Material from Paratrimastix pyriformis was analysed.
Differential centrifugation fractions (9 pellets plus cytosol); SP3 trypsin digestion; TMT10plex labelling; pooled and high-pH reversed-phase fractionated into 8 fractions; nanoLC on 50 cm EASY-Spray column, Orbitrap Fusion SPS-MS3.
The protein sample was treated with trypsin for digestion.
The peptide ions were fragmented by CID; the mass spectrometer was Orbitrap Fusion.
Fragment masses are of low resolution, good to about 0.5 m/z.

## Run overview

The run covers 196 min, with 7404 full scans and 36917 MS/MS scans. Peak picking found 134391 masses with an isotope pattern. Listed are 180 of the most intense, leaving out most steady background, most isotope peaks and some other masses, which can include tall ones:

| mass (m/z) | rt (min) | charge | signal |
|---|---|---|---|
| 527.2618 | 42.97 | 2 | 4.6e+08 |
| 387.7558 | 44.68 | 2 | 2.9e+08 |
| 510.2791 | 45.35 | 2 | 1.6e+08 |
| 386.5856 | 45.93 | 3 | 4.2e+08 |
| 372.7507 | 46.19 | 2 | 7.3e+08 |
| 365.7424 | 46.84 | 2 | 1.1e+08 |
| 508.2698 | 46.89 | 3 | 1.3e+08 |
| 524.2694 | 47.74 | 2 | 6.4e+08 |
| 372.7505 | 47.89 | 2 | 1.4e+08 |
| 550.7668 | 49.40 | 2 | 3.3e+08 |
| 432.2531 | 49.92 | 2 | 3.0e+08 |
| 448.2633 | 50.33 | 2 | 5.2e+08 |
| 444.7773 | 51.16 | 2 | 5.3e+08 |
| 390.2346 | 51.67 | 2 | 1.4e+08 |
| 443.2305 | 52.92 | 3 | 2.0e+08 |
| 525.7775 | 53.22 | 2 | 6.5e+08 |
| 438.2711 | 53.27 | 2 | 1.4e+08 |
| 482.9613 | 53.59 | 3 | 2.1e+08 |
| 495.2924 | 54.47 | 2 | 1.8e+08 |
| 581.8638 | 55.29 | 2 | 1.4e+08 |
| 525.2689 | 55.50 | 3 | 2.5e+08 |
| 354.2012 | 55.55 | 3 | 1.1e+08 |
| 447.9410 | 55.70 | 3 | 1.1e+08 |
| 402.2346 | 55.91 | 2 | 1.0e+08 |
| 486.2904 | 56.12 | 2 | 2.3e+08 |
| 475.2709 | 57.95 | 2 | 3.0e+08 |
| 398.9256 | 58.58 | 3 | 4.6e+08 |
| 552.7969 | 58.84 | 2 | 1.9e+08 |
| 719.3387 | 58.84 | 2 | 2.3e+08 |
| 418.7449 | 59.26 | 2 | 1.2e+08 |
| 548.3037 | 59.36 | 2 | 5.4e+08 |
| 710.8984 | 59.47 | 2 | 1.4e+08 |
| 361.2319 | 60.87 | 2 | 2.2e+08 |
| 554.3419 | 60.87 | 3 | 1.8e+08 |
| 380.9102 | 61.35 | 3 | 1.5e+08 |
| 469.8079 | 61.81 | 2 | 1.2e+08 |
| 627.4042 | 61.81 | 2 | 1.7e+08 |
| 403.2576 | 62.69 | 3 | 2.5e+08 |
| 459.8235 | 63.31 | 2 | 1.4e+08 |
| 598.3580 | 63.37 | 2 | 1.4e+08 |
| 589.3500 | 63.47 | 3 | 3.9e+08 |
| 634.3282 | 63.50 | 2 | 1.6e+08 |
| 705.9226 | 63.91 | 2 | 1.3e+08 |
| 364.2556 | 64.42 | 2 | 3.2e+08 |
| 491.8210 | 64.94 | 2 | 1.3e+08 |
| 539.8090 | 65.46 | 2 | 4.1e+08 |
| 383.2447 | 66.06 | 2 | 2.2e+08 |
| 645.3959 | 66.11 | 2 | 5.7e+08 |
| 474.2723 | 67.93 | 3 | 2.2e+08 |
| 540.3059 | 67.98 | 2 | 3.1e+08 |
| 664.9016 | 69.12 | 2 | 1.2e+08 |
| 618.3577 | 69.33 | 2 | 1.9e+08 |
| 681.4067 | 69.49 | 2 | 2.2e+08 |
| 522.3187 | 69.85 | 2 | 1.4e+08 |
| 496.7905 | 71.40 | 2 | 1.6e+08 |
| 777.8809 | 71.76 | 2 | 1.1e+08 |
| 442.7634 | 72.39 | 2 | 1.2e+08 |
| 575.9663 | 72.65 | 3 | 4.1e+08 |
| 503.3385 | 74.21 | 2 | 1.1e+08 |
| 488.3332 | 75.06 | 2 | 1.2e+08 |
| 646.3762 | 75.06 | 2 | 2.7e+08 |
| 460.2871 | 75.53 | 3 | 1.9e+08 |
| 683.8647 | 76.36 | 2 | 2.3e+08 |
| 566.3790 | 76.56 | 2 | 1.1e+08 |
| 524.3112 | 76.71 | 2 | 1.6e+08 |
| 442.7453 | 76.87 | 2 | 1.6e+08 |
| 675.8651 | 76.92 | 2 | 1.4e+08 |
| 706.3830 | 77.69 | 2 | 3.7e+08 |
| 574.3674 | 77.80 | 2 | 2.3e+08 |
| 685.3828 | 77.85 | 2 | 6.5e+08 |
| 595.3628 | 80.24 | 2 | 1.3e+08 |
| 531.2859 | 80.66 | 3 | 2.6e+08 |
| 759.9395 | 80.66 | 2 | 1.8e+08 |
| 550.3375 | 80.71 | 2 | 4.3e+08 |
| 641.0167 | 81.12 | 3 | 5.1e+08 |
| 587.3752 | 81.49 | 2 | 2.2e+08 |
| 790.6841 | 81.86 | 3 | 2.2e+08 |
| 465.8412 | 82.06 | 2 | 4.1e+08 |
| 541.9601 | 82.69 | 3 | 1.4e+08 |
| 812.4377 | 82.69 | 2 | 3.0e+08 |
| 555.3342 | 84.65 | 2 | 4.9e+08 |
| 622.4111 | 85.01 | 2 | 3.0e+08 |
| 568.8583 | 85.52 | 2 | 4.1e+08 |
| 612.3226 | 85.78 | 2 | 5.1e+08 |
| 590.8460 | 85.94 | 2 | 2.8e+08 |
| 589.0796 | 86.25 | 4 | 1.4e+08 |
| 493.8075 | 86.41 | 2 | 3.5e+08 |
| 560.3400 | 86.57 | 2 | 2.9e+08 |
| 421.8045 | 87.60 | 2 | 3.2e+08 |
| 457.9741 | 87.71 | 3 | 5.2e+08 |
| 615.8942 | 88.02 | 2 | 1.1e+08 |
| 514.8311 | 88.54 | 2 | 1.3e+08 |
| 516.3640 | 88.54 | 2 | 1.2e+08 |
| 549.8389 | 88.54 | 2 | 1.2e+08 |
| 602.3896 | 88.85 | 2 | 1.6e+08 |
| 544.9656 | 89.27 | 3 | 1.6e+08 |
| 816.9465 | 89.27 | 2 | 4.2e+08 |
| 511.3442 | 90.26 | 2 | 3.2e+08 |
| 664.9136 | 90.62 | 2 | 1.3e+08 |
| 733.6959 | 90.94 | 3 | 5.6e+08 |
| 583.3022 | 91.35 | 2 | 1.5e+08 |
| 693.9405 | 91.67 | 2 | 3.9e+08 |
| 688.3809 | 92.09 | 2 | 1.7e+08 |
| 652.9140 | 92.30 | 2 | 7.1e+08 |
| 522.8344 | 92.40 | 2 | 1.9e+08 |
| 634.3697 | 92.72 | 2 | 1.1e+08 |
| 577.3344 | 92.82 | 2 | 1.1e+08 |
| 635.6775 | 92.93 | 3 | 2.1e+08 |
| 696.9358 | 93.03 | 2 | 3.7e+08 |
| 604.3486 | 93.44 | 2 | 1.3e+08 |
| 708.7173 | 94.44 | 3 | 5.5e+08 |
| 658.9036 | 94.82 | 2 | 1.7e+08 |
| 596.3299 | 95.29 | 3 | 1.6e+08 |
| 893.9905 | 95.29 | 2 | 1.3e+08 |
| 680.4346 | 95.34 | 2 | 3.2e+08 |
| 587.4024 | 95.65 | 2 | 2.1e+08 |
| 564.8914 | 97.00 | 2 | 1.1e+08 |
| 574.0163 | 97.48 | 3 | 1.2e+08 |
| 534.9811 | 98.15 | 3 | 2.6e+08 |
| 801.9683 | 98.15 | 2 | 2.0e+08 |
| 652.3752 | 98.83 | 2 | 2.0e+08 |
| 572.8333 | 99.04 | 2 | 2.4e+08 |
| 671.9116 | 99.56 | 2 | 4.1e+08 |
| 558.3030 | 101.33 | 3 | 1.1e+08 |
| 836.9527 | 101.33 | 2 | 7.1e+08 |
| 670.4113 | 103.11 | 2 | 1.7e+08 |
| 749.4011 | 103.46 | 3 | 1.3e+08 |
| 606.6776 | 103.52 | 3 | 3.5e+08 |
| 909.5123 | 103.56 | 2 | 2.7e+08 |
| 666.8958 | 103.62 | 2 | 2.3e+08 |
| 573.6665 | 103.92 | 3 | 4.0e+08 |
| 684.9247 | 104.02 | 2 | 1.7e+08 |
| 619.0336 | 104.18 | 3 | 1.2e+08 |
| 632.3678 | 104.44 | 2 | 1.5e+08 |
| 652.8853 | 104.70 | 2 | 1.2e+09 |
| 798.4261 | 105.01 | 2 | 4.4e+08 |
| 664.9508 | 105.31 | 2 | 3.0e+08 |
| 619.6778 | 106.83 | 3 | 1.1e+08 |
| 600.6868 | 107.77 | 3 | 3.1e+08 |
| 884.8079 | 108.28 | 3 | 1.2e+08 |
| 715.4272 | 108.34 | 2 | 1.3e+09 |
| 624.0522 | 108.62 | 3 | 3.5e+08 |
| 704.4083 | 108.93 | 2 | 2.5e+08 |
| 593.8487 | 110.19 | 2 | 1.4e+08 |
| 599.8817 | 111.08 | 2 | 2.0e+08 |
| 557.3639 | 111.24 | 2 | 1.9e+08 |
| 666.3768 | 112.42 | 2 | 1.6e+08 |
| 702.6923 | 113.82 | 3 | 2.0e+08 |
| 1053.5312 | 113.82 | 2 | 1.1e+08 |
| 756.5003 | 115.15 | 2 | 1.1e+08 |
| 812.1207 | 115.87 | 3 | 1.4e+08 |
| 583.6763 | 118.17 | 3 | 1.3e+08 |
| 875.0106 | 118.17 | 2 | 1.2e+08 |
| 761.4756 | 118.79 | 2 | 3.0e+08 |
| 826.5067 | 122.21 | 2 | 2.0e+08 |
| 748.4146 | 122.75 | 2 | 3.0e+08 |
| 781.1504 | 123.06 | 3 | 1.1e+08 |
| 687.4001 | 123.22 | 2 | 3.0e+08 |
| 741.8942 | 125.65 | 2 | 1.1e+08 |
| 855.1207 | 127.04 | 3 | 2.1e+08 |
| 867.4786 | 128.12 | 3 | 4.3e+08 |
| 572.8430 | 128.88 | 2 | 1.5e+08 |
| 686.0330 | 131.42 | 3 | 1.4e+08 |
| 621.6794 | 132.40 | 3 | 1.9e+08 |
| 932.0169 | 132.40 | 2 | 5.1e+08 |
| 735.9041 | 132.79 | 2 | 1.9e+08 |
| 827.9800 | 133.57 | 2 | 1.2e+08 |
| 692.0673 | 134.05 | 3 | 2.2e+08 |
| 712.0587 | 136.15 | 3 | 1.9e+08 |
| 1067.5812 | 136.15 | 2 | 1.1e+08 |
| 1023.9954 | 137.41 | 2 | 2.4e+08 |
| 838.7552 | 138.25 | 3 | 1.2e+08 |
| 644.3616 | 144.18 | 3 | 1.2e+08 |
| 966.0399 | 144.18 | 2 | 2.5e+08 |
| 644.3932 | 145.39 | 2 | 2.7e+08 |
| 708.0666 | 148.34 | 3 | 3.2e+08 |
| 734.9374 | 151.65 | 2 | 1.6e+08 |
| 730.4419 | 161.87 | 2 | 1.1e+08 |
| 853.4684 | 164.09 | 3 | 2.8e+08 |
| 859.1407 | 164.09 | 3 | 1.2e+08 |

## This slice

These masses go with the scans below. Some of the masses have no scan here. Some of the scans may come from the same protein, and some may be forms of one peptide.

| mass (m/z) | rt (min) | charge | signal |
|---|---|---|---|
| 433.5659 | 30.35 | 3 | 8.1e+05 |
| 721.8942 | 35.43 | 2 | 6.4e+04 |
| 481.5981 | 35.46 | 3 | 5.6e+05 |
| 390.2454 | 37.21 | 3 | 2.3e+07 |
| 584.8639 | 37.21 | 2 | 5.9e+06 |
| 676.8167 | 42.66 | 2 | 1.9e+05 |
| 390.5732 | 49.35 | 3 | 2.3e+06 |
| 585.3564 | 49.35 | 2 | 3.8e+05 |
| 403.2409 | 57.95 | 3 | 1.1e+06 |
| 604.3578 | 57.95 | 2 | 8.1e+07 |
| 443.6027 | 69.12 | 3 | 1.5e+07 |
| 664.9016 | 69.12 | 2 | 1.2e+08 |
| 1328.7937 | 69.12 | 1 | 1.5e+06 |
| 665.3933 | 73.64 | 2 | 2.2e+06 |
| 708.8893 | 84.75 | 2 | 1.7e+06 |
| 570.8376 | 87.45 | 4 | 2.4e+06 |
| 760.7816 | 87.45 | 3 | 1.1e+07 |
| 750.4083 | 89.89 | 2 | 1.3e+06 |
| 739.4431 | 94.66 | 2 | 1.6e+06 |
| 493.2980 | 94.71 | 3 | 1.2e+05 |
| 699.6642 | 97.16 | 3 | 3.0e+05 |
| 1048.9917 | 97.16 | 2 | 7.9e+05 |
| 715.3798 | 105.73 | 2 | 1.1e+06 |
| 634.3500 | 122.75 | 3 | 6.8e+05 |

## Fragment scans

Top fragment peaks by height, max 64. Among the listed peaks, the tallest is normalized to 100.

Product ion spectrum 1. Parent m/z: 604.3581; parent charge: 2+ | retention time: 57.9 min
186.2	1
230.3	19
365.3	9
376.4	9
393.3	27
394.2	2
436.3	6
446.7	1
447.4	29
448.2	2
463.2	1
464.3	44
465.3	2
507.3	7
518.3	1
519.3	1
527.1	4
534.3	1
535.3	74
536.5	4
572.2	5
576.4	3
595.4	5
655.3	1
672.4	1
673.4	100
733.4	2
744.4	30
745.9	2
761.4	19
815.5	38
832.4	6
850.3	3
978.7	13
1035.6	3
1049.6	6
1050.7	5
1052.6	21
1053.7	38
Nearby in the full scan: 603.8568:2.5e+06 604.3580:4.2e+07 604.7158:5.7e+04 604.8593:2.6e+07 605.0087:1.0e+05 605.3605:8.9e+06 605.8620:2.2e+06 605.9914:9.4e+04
Identified fragments:
mz,ion
376.4,y1
447.4,y2
576.4,y3
673.4,y4
744.4,y5
815.5,y6
393.3,b1
464.3,b2
535.3,b3
761.4,b5
832.4,b6
365.3,a1
436.3,a2
507.3,a3
733.4,a5
595.4,p-H2O 2+
394.2,b1 isotope
448.2,y2 isotope
465.3,b2 isotope
536.5,b3 isotope
Best hit: [+229.1629]-YAAPEAK[+229.1629]
Assignment confidence: very high, 99%

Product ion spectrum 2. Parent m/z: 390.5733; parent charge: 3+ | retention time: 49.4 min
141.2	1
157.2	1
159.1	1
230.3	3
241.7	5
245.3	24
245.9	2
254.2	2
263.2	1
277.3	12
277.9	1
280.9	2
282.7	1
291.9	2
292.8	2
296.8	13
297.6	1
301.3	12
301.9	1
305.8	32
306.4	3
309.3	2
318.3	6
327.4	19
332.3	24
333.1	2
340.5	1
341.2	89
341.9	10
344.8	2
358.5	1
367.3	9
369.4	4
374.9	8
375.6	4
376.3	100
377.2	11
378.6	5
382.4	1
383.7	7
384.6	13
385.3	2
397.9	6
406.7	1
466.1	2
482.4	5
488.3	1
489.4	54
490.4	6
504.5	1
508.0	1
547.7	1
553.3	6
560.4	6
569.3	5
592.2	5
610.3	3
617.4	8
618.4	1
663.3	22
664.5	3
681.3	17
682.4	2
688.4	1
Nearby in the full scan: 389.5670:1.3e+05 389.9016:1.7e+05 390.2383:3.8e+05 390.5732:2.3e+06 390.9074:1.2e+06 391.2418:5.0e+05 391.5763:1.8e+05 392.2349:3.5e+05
Identified fragments:
mz,ion
376.3,y1
489.4,y2
245.3,y2 2+
560.4,y3
280.9,y3 2+
617.4,y4
367.3,b1
482.4,b2
241.7,b2 2+
553.3,b3
277.3,b3 2+
610.3,b4
305.8,b4 2+
681.3,b5
341.2,b5 2+
397.9,b6 2+
296.8,b4-H2O 2+
332.3,b5-H2O 2+
384.6,p-H2O 3+
377.2,y1 isotope
490.4,y2 isotope
618.4,y4 isotope
682.4,b5 isotope
Best hit: [+229.1629]-HN[+0.9840]AGALK[+229.1629]
Assignment confidence: very high, 99%

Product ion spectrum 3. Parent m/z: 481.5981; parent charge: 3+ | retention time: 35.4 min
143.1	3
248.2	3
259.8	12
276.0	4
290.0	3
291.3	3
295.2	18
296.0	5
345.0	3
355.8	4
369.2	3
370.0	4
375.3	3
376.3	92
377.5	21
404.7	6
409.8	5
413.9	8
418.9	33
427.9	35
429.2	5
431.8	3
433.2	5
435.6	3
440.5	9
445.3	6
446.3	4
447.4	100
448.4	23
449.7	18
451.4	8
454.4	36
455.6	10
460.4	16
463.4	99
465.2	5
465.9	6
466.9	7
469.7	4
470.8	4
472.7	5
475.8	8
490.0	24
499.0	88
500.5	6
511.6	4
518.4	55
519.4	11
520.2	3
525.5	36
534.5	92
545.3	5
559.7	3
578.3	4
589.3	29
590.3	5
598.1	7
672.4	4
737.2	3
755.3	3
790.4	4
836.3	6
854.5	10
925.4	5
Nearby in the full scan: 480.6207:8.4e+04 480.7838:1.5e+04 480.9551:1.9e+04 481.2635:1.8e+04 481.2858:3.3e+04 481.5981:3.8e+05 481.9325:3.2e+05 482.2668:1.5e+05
Identified fragments:
mz,ion
376.3,y1
447.4,y2
518.4,y3
259.8,y3 2+
589.3,y4
295.2,y4 2+
755.3,b8
854.5,b9
427.9,b9 2+
925.4,b10
463.4,b10 2+
499.0,b11 2+
534.5,b12 2+
418.9,b9-H2O 2+
454.4,b10-H2O 2+
490.0,b11-H2O 2+
525.5,b12-H2O 2+
377.5,y1 isotope
448.4,y2 isotope
519.4,y3 isotope
590.3,y4 isotope
Best hit: ASHAAETSVAAAK[+229.1629]
Assignment confidence: very high, 99%

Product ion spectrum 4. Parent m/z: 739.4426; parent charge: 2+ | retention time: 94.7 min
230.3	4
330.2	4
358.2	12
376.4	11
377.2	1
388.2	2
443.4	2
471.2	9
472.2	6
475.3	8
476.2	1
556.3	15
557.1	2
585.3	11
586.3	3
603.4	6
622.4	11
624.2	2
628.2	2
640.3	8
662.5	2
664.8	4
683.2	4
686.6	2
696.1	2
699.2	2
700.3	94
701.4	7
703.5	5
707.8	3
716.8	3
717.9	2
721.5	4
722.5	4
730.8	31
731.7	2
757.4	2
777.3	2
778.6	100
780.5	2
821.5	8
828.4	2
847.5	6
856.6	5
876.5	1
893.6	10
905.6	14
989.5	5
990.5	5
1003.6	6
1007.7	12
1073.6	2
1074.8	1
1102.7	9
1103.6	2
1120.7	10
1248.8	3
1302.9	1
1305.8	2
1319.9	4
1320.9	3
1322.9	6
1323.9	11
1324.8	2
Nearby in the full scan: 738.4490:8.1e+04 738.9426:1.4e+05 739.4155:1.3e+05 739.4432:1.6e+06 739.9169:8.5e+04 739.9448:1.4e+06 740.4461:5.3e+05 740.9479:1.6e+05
Identified fragments:
mz,ion
376.4,y1
475.3,y2
622.4,y3
721.5,y4
778.6,y5
893.6,y6
1007.7,y7
1120.7,y8
358.2,b1
471.2,b2
585.3,b3
700.3,b4
757.4,b5
856.6,b6
1003.6,b7
1102.7,b8
703.5,y4-H2O
989.5,y7-H2O
330.2,a1
443.4,a2
730.8,p-H2O 2+
377.2,y1 isotope
476.2,y2 isotope
586.3,b3 isotope
701.4,b4 isotope
1103.6,b8 isotope
Best hit: [+229.1629]-QINN[+0.9840]GVFVK[+229.1629]
Assignment confidence: very high, 99%

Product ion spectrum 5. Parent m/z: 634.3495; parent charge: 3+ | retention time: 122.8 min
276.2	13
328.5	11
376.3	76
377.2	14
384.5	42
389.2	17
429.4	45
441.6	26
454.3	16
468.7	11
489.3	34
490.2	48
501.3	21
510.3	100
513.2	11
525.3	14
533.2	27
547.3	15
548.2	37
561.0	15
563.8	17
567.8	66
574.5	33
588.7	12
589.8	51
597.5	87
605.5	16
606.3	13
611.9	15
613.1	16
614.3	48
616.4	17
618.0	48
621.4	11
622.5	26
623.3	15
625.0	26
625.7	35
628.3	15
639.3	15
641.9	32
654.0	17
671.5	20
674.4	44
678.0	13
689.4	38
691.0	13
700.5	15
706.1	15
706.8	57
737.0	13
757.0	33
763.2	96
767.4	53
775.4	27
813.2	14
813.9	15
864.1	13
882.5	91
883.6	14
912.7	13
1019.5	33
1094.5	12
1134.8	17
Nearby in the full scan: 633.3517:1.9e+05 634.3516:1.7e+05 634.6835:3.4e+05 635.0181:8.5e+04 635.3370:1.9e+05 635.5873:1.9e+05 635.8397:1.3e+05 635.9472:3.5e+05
Identified fragments:
mz,ion
276.2,y2
389.2,y3
674.4,y6
775.4,y7
1019.5,y9
510.3,y9 2+
567.8,y10 2+
737.0,y13 2+
429.4,b2
639.3,b4
767.4,b5
882.5,b6
490.2,b7 2+
563.8,b8 2+
614.3,b9 2+
700.5,b11 2+
757.0,b12 2+
864.1,b14 2+
621.4,b4-H2O
605.5,b9-H2O 2+
628.3,p-H2O 3+
883.6,b6 isotope
Best hit: [+229.1629]-QAPLQDPFTGDLITR
Assignment confidence: very high, 99%

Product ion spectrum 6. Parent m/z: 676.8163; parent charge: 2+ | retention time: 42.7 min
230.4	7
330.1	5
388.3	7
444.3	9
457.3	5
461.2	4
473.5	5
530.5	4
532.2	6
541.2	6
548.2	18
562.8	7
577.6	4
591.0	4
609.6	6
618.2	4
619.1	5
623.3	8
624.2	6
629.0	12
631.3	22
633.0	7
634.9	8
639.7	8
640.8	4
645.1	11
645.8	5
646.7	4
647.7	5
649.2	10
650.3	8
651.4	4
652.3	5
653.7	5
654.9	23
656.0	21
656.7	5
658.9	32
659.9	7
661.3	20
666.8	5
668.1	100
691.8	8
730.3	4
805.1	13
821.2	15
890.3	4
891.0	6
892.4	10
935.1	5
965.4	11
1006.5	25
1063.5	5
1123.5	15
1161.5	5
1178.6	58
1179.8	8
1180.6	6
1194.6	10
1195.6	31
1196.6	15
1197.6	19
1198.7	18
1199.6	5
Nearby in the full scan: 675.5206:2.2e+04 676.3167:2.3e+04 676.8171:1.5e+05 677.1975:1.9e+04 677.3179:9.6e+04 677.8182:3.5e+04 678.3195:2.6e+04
Identified fragments:
mz,ion
461.2,y4
532.2,y5
805.1,y7
965.4,y8
388.3,b2
548.2,b3
661.3,b4
821.2,b5
892.4,b6
1006.5,b7
1063.5,b8
1178.6,b9
330.1,y3-NH3
444.3,y4-NH3
1161.5,b9-NH3
668.1,p-H2O 2+
Best hit: [+229.1629]-GTC[+57.0215]IC[+57.0215]ANGDR
Assignment confidence: very high, 99%

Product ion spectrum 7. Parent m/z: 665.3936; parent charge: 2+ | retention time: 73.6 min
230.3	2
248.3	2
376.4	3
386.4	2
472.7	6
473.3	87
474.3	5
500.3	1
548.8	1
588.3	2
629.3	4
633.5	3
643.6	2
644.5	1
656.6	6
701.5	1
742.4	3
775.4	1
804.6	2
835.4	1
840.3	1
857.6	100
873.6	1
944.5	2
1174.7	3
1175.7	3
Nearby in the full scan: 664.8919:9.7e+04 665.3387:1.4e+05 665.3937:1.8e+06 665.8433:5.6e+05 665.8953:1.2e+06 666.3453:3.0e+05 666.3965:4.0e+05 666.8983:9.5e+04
Identified fragments:
mz,ion
376.4,y1
473.3,y2
472.7,y6 2+
629.3,b4
742.4,b5
857.6,b6
656.6,p-H2O 2+
474.3,y2 isotope
Best hit: [+229.1629]-GVNQ[+0.9840]LDPK[+229.1629]
Assignment confidence: high, 95%
Also possible: [+229.1629]-GVN[+0.9840]QLDPK[+229.1629] [very low, 5%]
Localization is not certain.

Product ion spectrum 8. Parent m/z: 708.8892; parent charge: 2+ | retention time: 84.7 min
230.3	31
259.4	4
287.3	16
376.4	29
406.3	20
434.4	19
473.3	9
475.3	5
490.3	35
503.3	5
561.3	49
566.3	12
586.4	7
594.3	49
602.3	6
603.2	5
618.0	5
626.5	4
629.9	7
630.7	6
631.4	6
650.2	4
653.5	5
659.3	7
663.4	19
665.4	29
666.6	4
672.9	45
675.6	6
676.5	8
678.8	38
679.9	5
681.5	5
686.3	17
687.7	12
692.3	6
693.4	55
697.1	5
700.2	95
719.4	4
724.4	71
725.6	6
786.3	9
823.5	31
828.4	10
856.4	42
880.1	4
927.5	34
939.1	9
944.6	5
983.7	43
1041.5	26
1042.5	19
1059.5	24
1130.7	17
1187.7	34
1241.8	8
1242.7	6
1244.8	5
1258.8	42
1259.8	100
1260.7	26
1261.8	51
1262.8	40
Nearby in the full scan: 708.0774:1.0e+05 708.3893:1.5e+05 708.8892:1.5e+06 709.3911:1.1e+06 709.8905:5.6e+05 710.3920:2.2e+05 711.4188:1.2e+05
Identified fragments:
mz,ion
376.4,y1
490.3,y2
561.3,y3
724.4,y4
823.5,y5
1130.7,y7
287.3,b1
434.4,b2
594.3,b3
693.4,b4
856.4,b5
927.5,b6
1041.5,b7
473.3,y2-NH3
406.3,a2
566.3,a3
665.4,a4
700.2,p-H2O 2+
725.6,y4 isotope
1042.5,b7 isotope
Best hit: [+229.1629]-GFC[+57.0215]VYANK[+229.1629]
Assignment confidence: very high, 99%

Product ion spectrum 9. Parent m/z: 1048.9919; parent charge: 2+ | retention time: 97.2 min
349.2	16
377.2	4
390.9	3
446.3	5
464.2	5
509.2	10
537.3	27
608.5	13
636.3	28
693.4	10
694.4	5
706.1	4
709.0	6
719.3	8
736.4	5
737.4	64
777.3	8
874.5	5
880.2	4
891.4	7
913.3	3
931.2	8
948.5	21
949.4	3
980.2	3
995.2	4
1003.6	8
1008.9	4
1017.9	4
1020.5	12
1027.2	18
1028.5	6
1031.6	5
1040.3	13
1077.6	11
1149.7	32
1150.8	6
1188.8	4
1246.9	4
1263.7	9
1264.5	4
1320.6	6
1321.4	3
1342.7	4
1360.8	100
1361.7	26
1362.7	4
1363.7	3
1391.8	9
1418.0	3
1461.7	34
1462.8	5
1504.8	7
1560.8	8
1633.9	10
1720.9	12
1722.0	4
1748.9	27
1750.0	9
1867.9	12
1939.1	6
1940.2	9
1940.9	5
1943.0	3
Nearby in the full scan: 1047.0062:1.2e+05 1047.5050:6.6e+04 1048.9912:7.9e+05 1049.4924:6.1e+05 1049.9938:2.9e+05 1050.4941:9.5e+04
Identified fragments:
mz,ion
349.2,y3
464.2,y4
777.3,y7
948.5,y9
1077.6,y10
1263.7,y12
1360.8,y13
1461.7,y14
1560.8,y15
1720.9,y16
377.2,b1
537.3,b2
636.3,b3
737.4,b4
1020.5,b7
1149.7,b8
1320.6,b10
1391.8,b11
1504.8,b12
1633.9,b13
1748.9,b14
1342.7,y13-H2O
719.3,b4-H2O
509.2,a2
608.5,a3
1040.3,p-H2O 2+
949.4,y9 isotope
1150.8,b8 isotope
1264.5,y12 isotope
1321.4,b10 isotope
1361.7,y13 isotope
1462.8,y14 isotope
1722.0,y16 isotope
1750.0,b14 isotope
Best hit: [+229.1629]-FC[+57.0215]VTPGEEGNALEDSSR
Assignment confidence: very high, 99%

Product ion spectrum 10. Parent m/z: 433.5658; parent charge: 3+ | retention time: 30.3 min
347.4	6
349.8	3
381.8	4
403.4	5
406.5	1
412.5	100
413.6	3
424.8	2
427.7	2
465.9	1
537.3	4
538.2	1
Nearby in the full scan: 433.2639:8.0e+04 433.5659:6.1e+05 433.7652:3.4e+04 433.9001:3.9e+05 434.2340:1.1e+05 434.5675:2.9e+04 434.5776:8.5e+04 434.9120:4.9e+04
Identified fragments: nothing assigned
Best hit: not identified

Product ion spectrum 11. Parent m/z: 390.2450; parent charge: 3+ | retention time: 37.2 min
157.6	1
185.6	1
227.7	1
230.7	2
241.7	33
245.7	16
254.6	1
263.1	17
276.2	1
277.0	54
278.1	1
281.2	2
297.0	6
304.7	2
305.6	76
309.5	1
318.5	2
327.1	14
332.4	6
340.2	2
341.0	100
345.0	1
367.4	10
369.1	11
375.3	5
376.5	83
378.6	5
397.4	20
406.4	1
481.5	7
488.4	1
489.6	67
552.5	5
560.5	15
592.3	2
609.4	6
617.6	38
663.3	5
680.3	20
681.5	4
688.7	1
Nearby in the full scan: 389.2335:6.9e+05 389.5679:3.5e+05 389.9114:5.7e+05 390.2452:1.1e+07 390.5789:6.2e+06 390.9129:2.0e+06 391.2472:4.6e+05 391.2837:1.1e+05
Against scan 2, the neutral mass is about 0.98 Da lighter. The peaks in common include that scan's b4 2+, b5 2+, b6 2+, y1, y2, y2 2+, y3 and y4.
Identified fragments:
mz,ion
376.5,y1
489.6,y2
245.7,y2 2+
560.5,y3
617.6,y4
688.7,y5
367.4,b1
481.5,b2
552.5,b3
277.0,b3 2+
609.4,b4
305.6,b4 2+
341.0,b5 2+
397.4,b6 2+
Best hit: [+229.1629]-HNAGALK[+229.1629]
Assignment confidence: very high, 99%

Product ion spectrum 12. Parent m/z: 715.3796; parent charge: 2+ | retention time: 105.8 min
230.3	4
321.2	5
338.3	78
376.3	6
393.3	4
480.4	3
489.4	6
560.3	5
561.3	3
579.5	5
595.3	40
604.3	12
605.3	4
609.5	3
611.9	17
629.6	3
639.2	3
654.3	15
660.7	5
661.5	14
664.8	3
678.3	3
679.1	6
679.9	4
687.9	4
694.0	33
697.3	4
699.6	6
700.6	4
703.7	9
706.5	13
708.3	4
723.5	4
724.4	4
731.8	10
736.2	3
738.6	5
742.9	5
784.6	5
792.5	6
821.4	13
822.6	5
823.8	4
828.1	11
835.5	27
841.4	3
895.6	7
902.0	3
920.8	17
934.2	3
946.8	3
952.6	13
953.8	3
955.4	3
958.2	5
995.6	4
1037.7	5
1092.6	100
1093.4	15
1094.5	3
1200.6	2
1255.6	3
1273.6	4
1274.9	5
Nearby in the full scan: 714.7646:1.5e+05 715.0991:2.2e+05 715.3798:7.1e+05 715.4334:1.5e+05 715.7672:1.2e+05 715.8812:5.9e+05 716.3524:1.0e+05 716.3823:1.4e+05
Identified fragments:
mz,ion
338.3,y2
835.5,y7
393.3,b1
480.4,b2
595.3,b3
708.3,b4
821.4,b5
1092.6,b8
1255.6,b9
321.2,y2-NH3
706.5,p-H2O 2+
822.6,b5 isotope
Best hit: [+229.1629]-YSDLLVGDYR
Assignment confidence: very high, 99%

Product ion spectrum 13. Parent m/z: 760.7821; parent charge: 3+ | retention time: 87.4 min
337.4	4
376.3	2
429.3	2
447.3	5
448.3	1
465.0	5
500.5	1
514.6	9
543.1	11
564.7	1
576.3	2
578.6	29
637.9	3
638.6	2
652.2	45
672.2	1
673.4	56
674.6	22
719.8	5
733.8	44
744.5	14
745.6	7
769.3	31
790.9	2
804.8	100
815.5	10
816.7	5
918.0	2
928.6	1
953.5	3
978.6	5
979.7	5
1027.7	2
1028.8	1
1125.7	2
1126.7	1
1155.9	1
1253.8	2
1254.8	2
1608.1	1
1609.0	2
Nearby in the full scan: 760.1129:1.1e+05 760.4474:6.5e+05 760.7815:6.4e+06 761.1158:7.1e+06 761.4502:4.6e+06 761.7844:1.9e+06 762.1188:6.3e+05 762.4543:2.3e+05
Compared with scan 1, this peptide measures about 1072.62 Da heavier. The peaks in common include that scan's y1, y2, y4, y5 and y6.
Identified fragments:
mz,ion
376.3,y1
447.3,y2
673.4,y4
337.4,y4 2+
744.5,y5
815.5,y6
978.6,y7
1125.7,y8
928.6,b5
465.0,b5 2+
1027.7,b6
514.6,b6 2+
543.1,b7 2+
578.6,b8 2+
652.2,b9 2+
733.8,b10 2+
769.3,b11 2+
804.8,b12 2+
953.5,b15 2+
448.3,y2 isotope
674.6,y4 isotope
745.6,y5 isotope
816.7,y6 isotope
1028.8,b6 isotope
1126.7,y8 isotope
Best hit: [+229.1629]-K[+229.1629]QAAAVGAFYAAPEAK[+229.1629]
Assignment confidence: very high, 99%

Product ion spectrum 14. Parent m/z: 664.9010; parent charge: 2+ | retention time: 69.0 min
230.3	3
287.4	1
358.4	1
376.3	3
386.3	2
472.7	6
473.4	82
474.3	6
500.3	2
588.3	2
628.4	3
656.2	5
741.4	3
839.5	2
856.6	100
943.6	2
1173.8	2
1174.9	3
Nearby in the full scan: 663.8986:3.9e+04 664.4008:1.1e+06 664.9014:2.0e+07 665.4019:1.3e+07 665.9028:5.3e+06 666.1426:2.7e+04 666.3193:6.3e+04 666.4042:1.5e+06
Identified fragments:
mz,ion
376.3,y1
473.4,y2
588.3,y3
943.6,y6
386.3,b2
500.3,b3
628.4,b4
741.4,b5
856.6,b6
839.5,b6-NH3
474.3,y2 isotope
Best hit: [+229.1629]-GVNQLDPK[+229.1629]
Assignment confidence: very high, 99%

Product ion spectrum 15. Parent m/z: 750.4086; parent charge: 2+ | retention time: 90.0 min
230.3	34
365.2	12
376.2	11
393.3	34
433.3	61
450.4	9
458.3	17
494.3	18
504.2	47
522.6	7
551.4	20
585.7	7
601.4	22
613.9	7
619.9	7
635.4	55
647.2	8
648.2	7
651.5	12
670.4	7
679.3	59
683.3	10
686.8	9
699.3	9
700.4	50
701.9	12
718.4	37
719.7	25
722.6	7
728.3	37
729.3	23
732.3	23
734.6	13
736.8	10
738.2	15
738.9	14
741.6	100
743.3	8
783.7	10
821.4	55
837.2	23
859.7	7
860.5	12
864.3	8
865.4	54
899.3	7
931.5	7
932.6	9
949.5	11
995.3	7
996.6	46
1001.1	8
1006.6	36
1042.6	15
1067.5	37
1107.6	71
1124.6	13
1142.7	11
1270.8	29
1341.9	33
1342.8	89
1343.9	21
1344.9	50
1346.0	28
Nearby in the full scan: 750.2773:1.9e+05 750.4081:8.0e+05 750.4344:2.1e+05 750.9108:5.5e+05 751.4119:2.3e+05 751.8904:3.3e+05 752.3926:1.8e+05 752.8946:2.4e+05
Identified fragments:
mz,ion
376.2,y1
433.3,y2
504.2,y3
635.4,y4
821.4,y5
949.5,y6
1006.6,y7
1107.6,y8
393.3,b1
494.3,b2
551.4,b3
679.3,b4
865.4,b5
996.6,b6
1067.5,b7
1124.6,b8
931.5,y6-H2O
932.6,y6-NH3
365.2,a1
741.6,p-H2O 2+
Best hit: [+229.1629]-YTGQWMAGK[+229.1629]
Assignment confidence: very high, 99%

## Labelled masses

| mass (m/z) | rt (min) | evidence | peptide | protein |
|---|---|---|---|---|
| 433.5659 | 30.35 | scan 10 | not assigned | - |
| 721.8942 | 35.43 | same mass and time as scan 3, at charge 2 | ASHAAETSVAAAK[+229.1629] | Multisubstrate pseudouridine synthase 7 (A0ABQ8USG0) |
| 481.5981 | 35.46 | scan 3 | ASHAAETSVAAAK[+229.1629] | Multisubstrate pseudouridine synthase 7 (A0ABQ8USG0) |
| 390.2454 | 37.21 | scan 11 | [+229.1629]-HNAGALK[+229.1629] | Multisubstrate pseudouridine synthase 7 (A0ABQ8USG0) |
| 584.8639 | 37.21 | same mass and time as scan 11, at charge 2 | [+229.1629]-HNAGALK[+229.1629] | Multisubstrate pseudouridine synthase 7 (A0ABQ8USG0) |
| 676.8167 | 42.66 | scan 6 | [+229.1629]-GTC[+57.0215]IC[+57.0215]ANGDR | MORN motif protein (A0ABQ8UNL6) |
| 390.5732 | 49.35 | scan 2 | [+229.1629]-HN[+0.9840]AGALK[+229.1629] | Multisubstrate pseudouridine synthase 7 (A0ABQ8USG0) |
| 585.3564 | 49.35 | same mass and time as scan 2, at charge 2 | [+229.1629]-HN[+0.9840]AGALK[+229.1629] | Multisubstrate pseudouridine synthase 7 (A0ABQ8USG0) |
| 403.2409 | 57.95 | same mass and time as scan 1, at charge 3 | [+229.1629]-YAAPEAK[+229.1629] | Multisubstrate pseudouridine synthase 7 (A0ABQ8USG0) |
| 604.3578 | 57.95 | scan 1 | [+229.1629]-YAAPEAK[+229.1629] | Multisubstrate pseudouridine synthase 7 (A0ABQ8USG0) |
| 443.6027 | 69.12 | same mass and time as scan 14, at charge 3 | [+229.1629]-GVNQLDPK[+229.1629] | Multisubstrate pseudouridine synthase 7 (A0ABQ8USG0) |
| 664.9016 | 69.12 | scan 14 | [+229.1629]-GVNQLDPK[+229.1629] | Multisubstrate pseudouridine synthase 7 (A0ABQ8USG0) |
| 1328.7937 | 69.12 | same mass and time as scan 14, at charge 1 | [+229.1629]-GVNQLDPK[+229.1629] | Multisubstrate pseudouridine synthase 7 (A0ABQ8USG0) |
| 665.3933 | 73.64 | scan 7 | [+229.1629]-GVNQ[+0.9840]LDPK[+229.1629] (site uncertain) | Multisubstrate pseudouridine synthase 7 (A0ABQ8USG0) |
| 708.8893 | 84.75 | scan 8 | [+229.1629]-GFC[+57.0215]VYANK[+229.1629] | MORN motif protein (A0ABQ8UNL6) |
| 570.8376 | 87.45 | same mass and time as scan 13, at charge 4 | [+229.1629]-K[+229.1629]QAAAVGAFYAAPEAK[+229.1629] | Multisubstrate pseudouridine synthase 7 (A0ABQ8USG0) |
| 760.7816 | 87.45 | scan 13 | [+229.1629]-K[+229.1629]QAAAVGAFYAAPEAK[+229.1629] | Multisubstrate pseudouridine synthase 7 (A0ABQ8USG0) |
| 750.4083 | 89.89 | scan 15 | [+229.1629]-YTGQWMAGK[+229.1629] | MORN motif protein (A0ABQ8UNL6) |
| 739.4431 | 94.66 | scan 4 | [+229.1629]-QINN[+0.9840]GVFVK[+229.1629] | Multisubstrate pseudouridine synthase 7 (A0ABQ8USG0) |
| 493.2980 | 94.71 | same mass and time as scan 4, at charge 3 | [+229.1629]-QINN[+0.9840]GVFVK[+229.1629] | Multisubstrate pseudouridine synthase 7 (A0ABQ8USG0) |
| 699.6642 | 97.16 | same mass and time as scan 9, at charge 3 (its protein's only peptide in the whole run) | [+229.1629]-FC[+57.0215]VTPGEEGNALEDSSR | Conditioned medium factor receptor 1 (A0ABQ8UBP1) (rests on one peptide) |
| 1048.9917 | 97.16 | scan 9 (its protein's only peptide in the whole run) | [+229.1629]-FC[+57.0215]VTPGEEGNALEDSSR | Conditioned medium factor receptor 1 (A0ABQ8UBP1) (rests on one peptide) |
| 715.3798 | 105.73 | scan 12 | [+229.1629]-YSDLLVGDYR | Multisubstrate pseudouridine synthase 7 (A0ABQ8USG0) |
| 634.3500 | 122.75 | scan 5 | [+229.1629]-QAPLQDPFTGDLITR | MORN motif protein (A0ABQ8UNL6) |

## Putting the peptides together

- Scans 1, 2, 3, 4, 7, 11, 12, 13 and 14: 7 peptides of Multisubstrate pseudouridine synthase 7 (PAPYR_1242, A0ABQ8USG0). These scans cover residues 581-590, 672-678, 697-725, 734-741 and 753-761 of its 885 residues.
- Scans 5, 6, 8 and 15: 4 peptides of MORN motif protein (PAPYR_3775, A0ABQ8UNL6). These scans cover residues 64-73, 143-151, 475-489 and 638-645 of its 777 residues.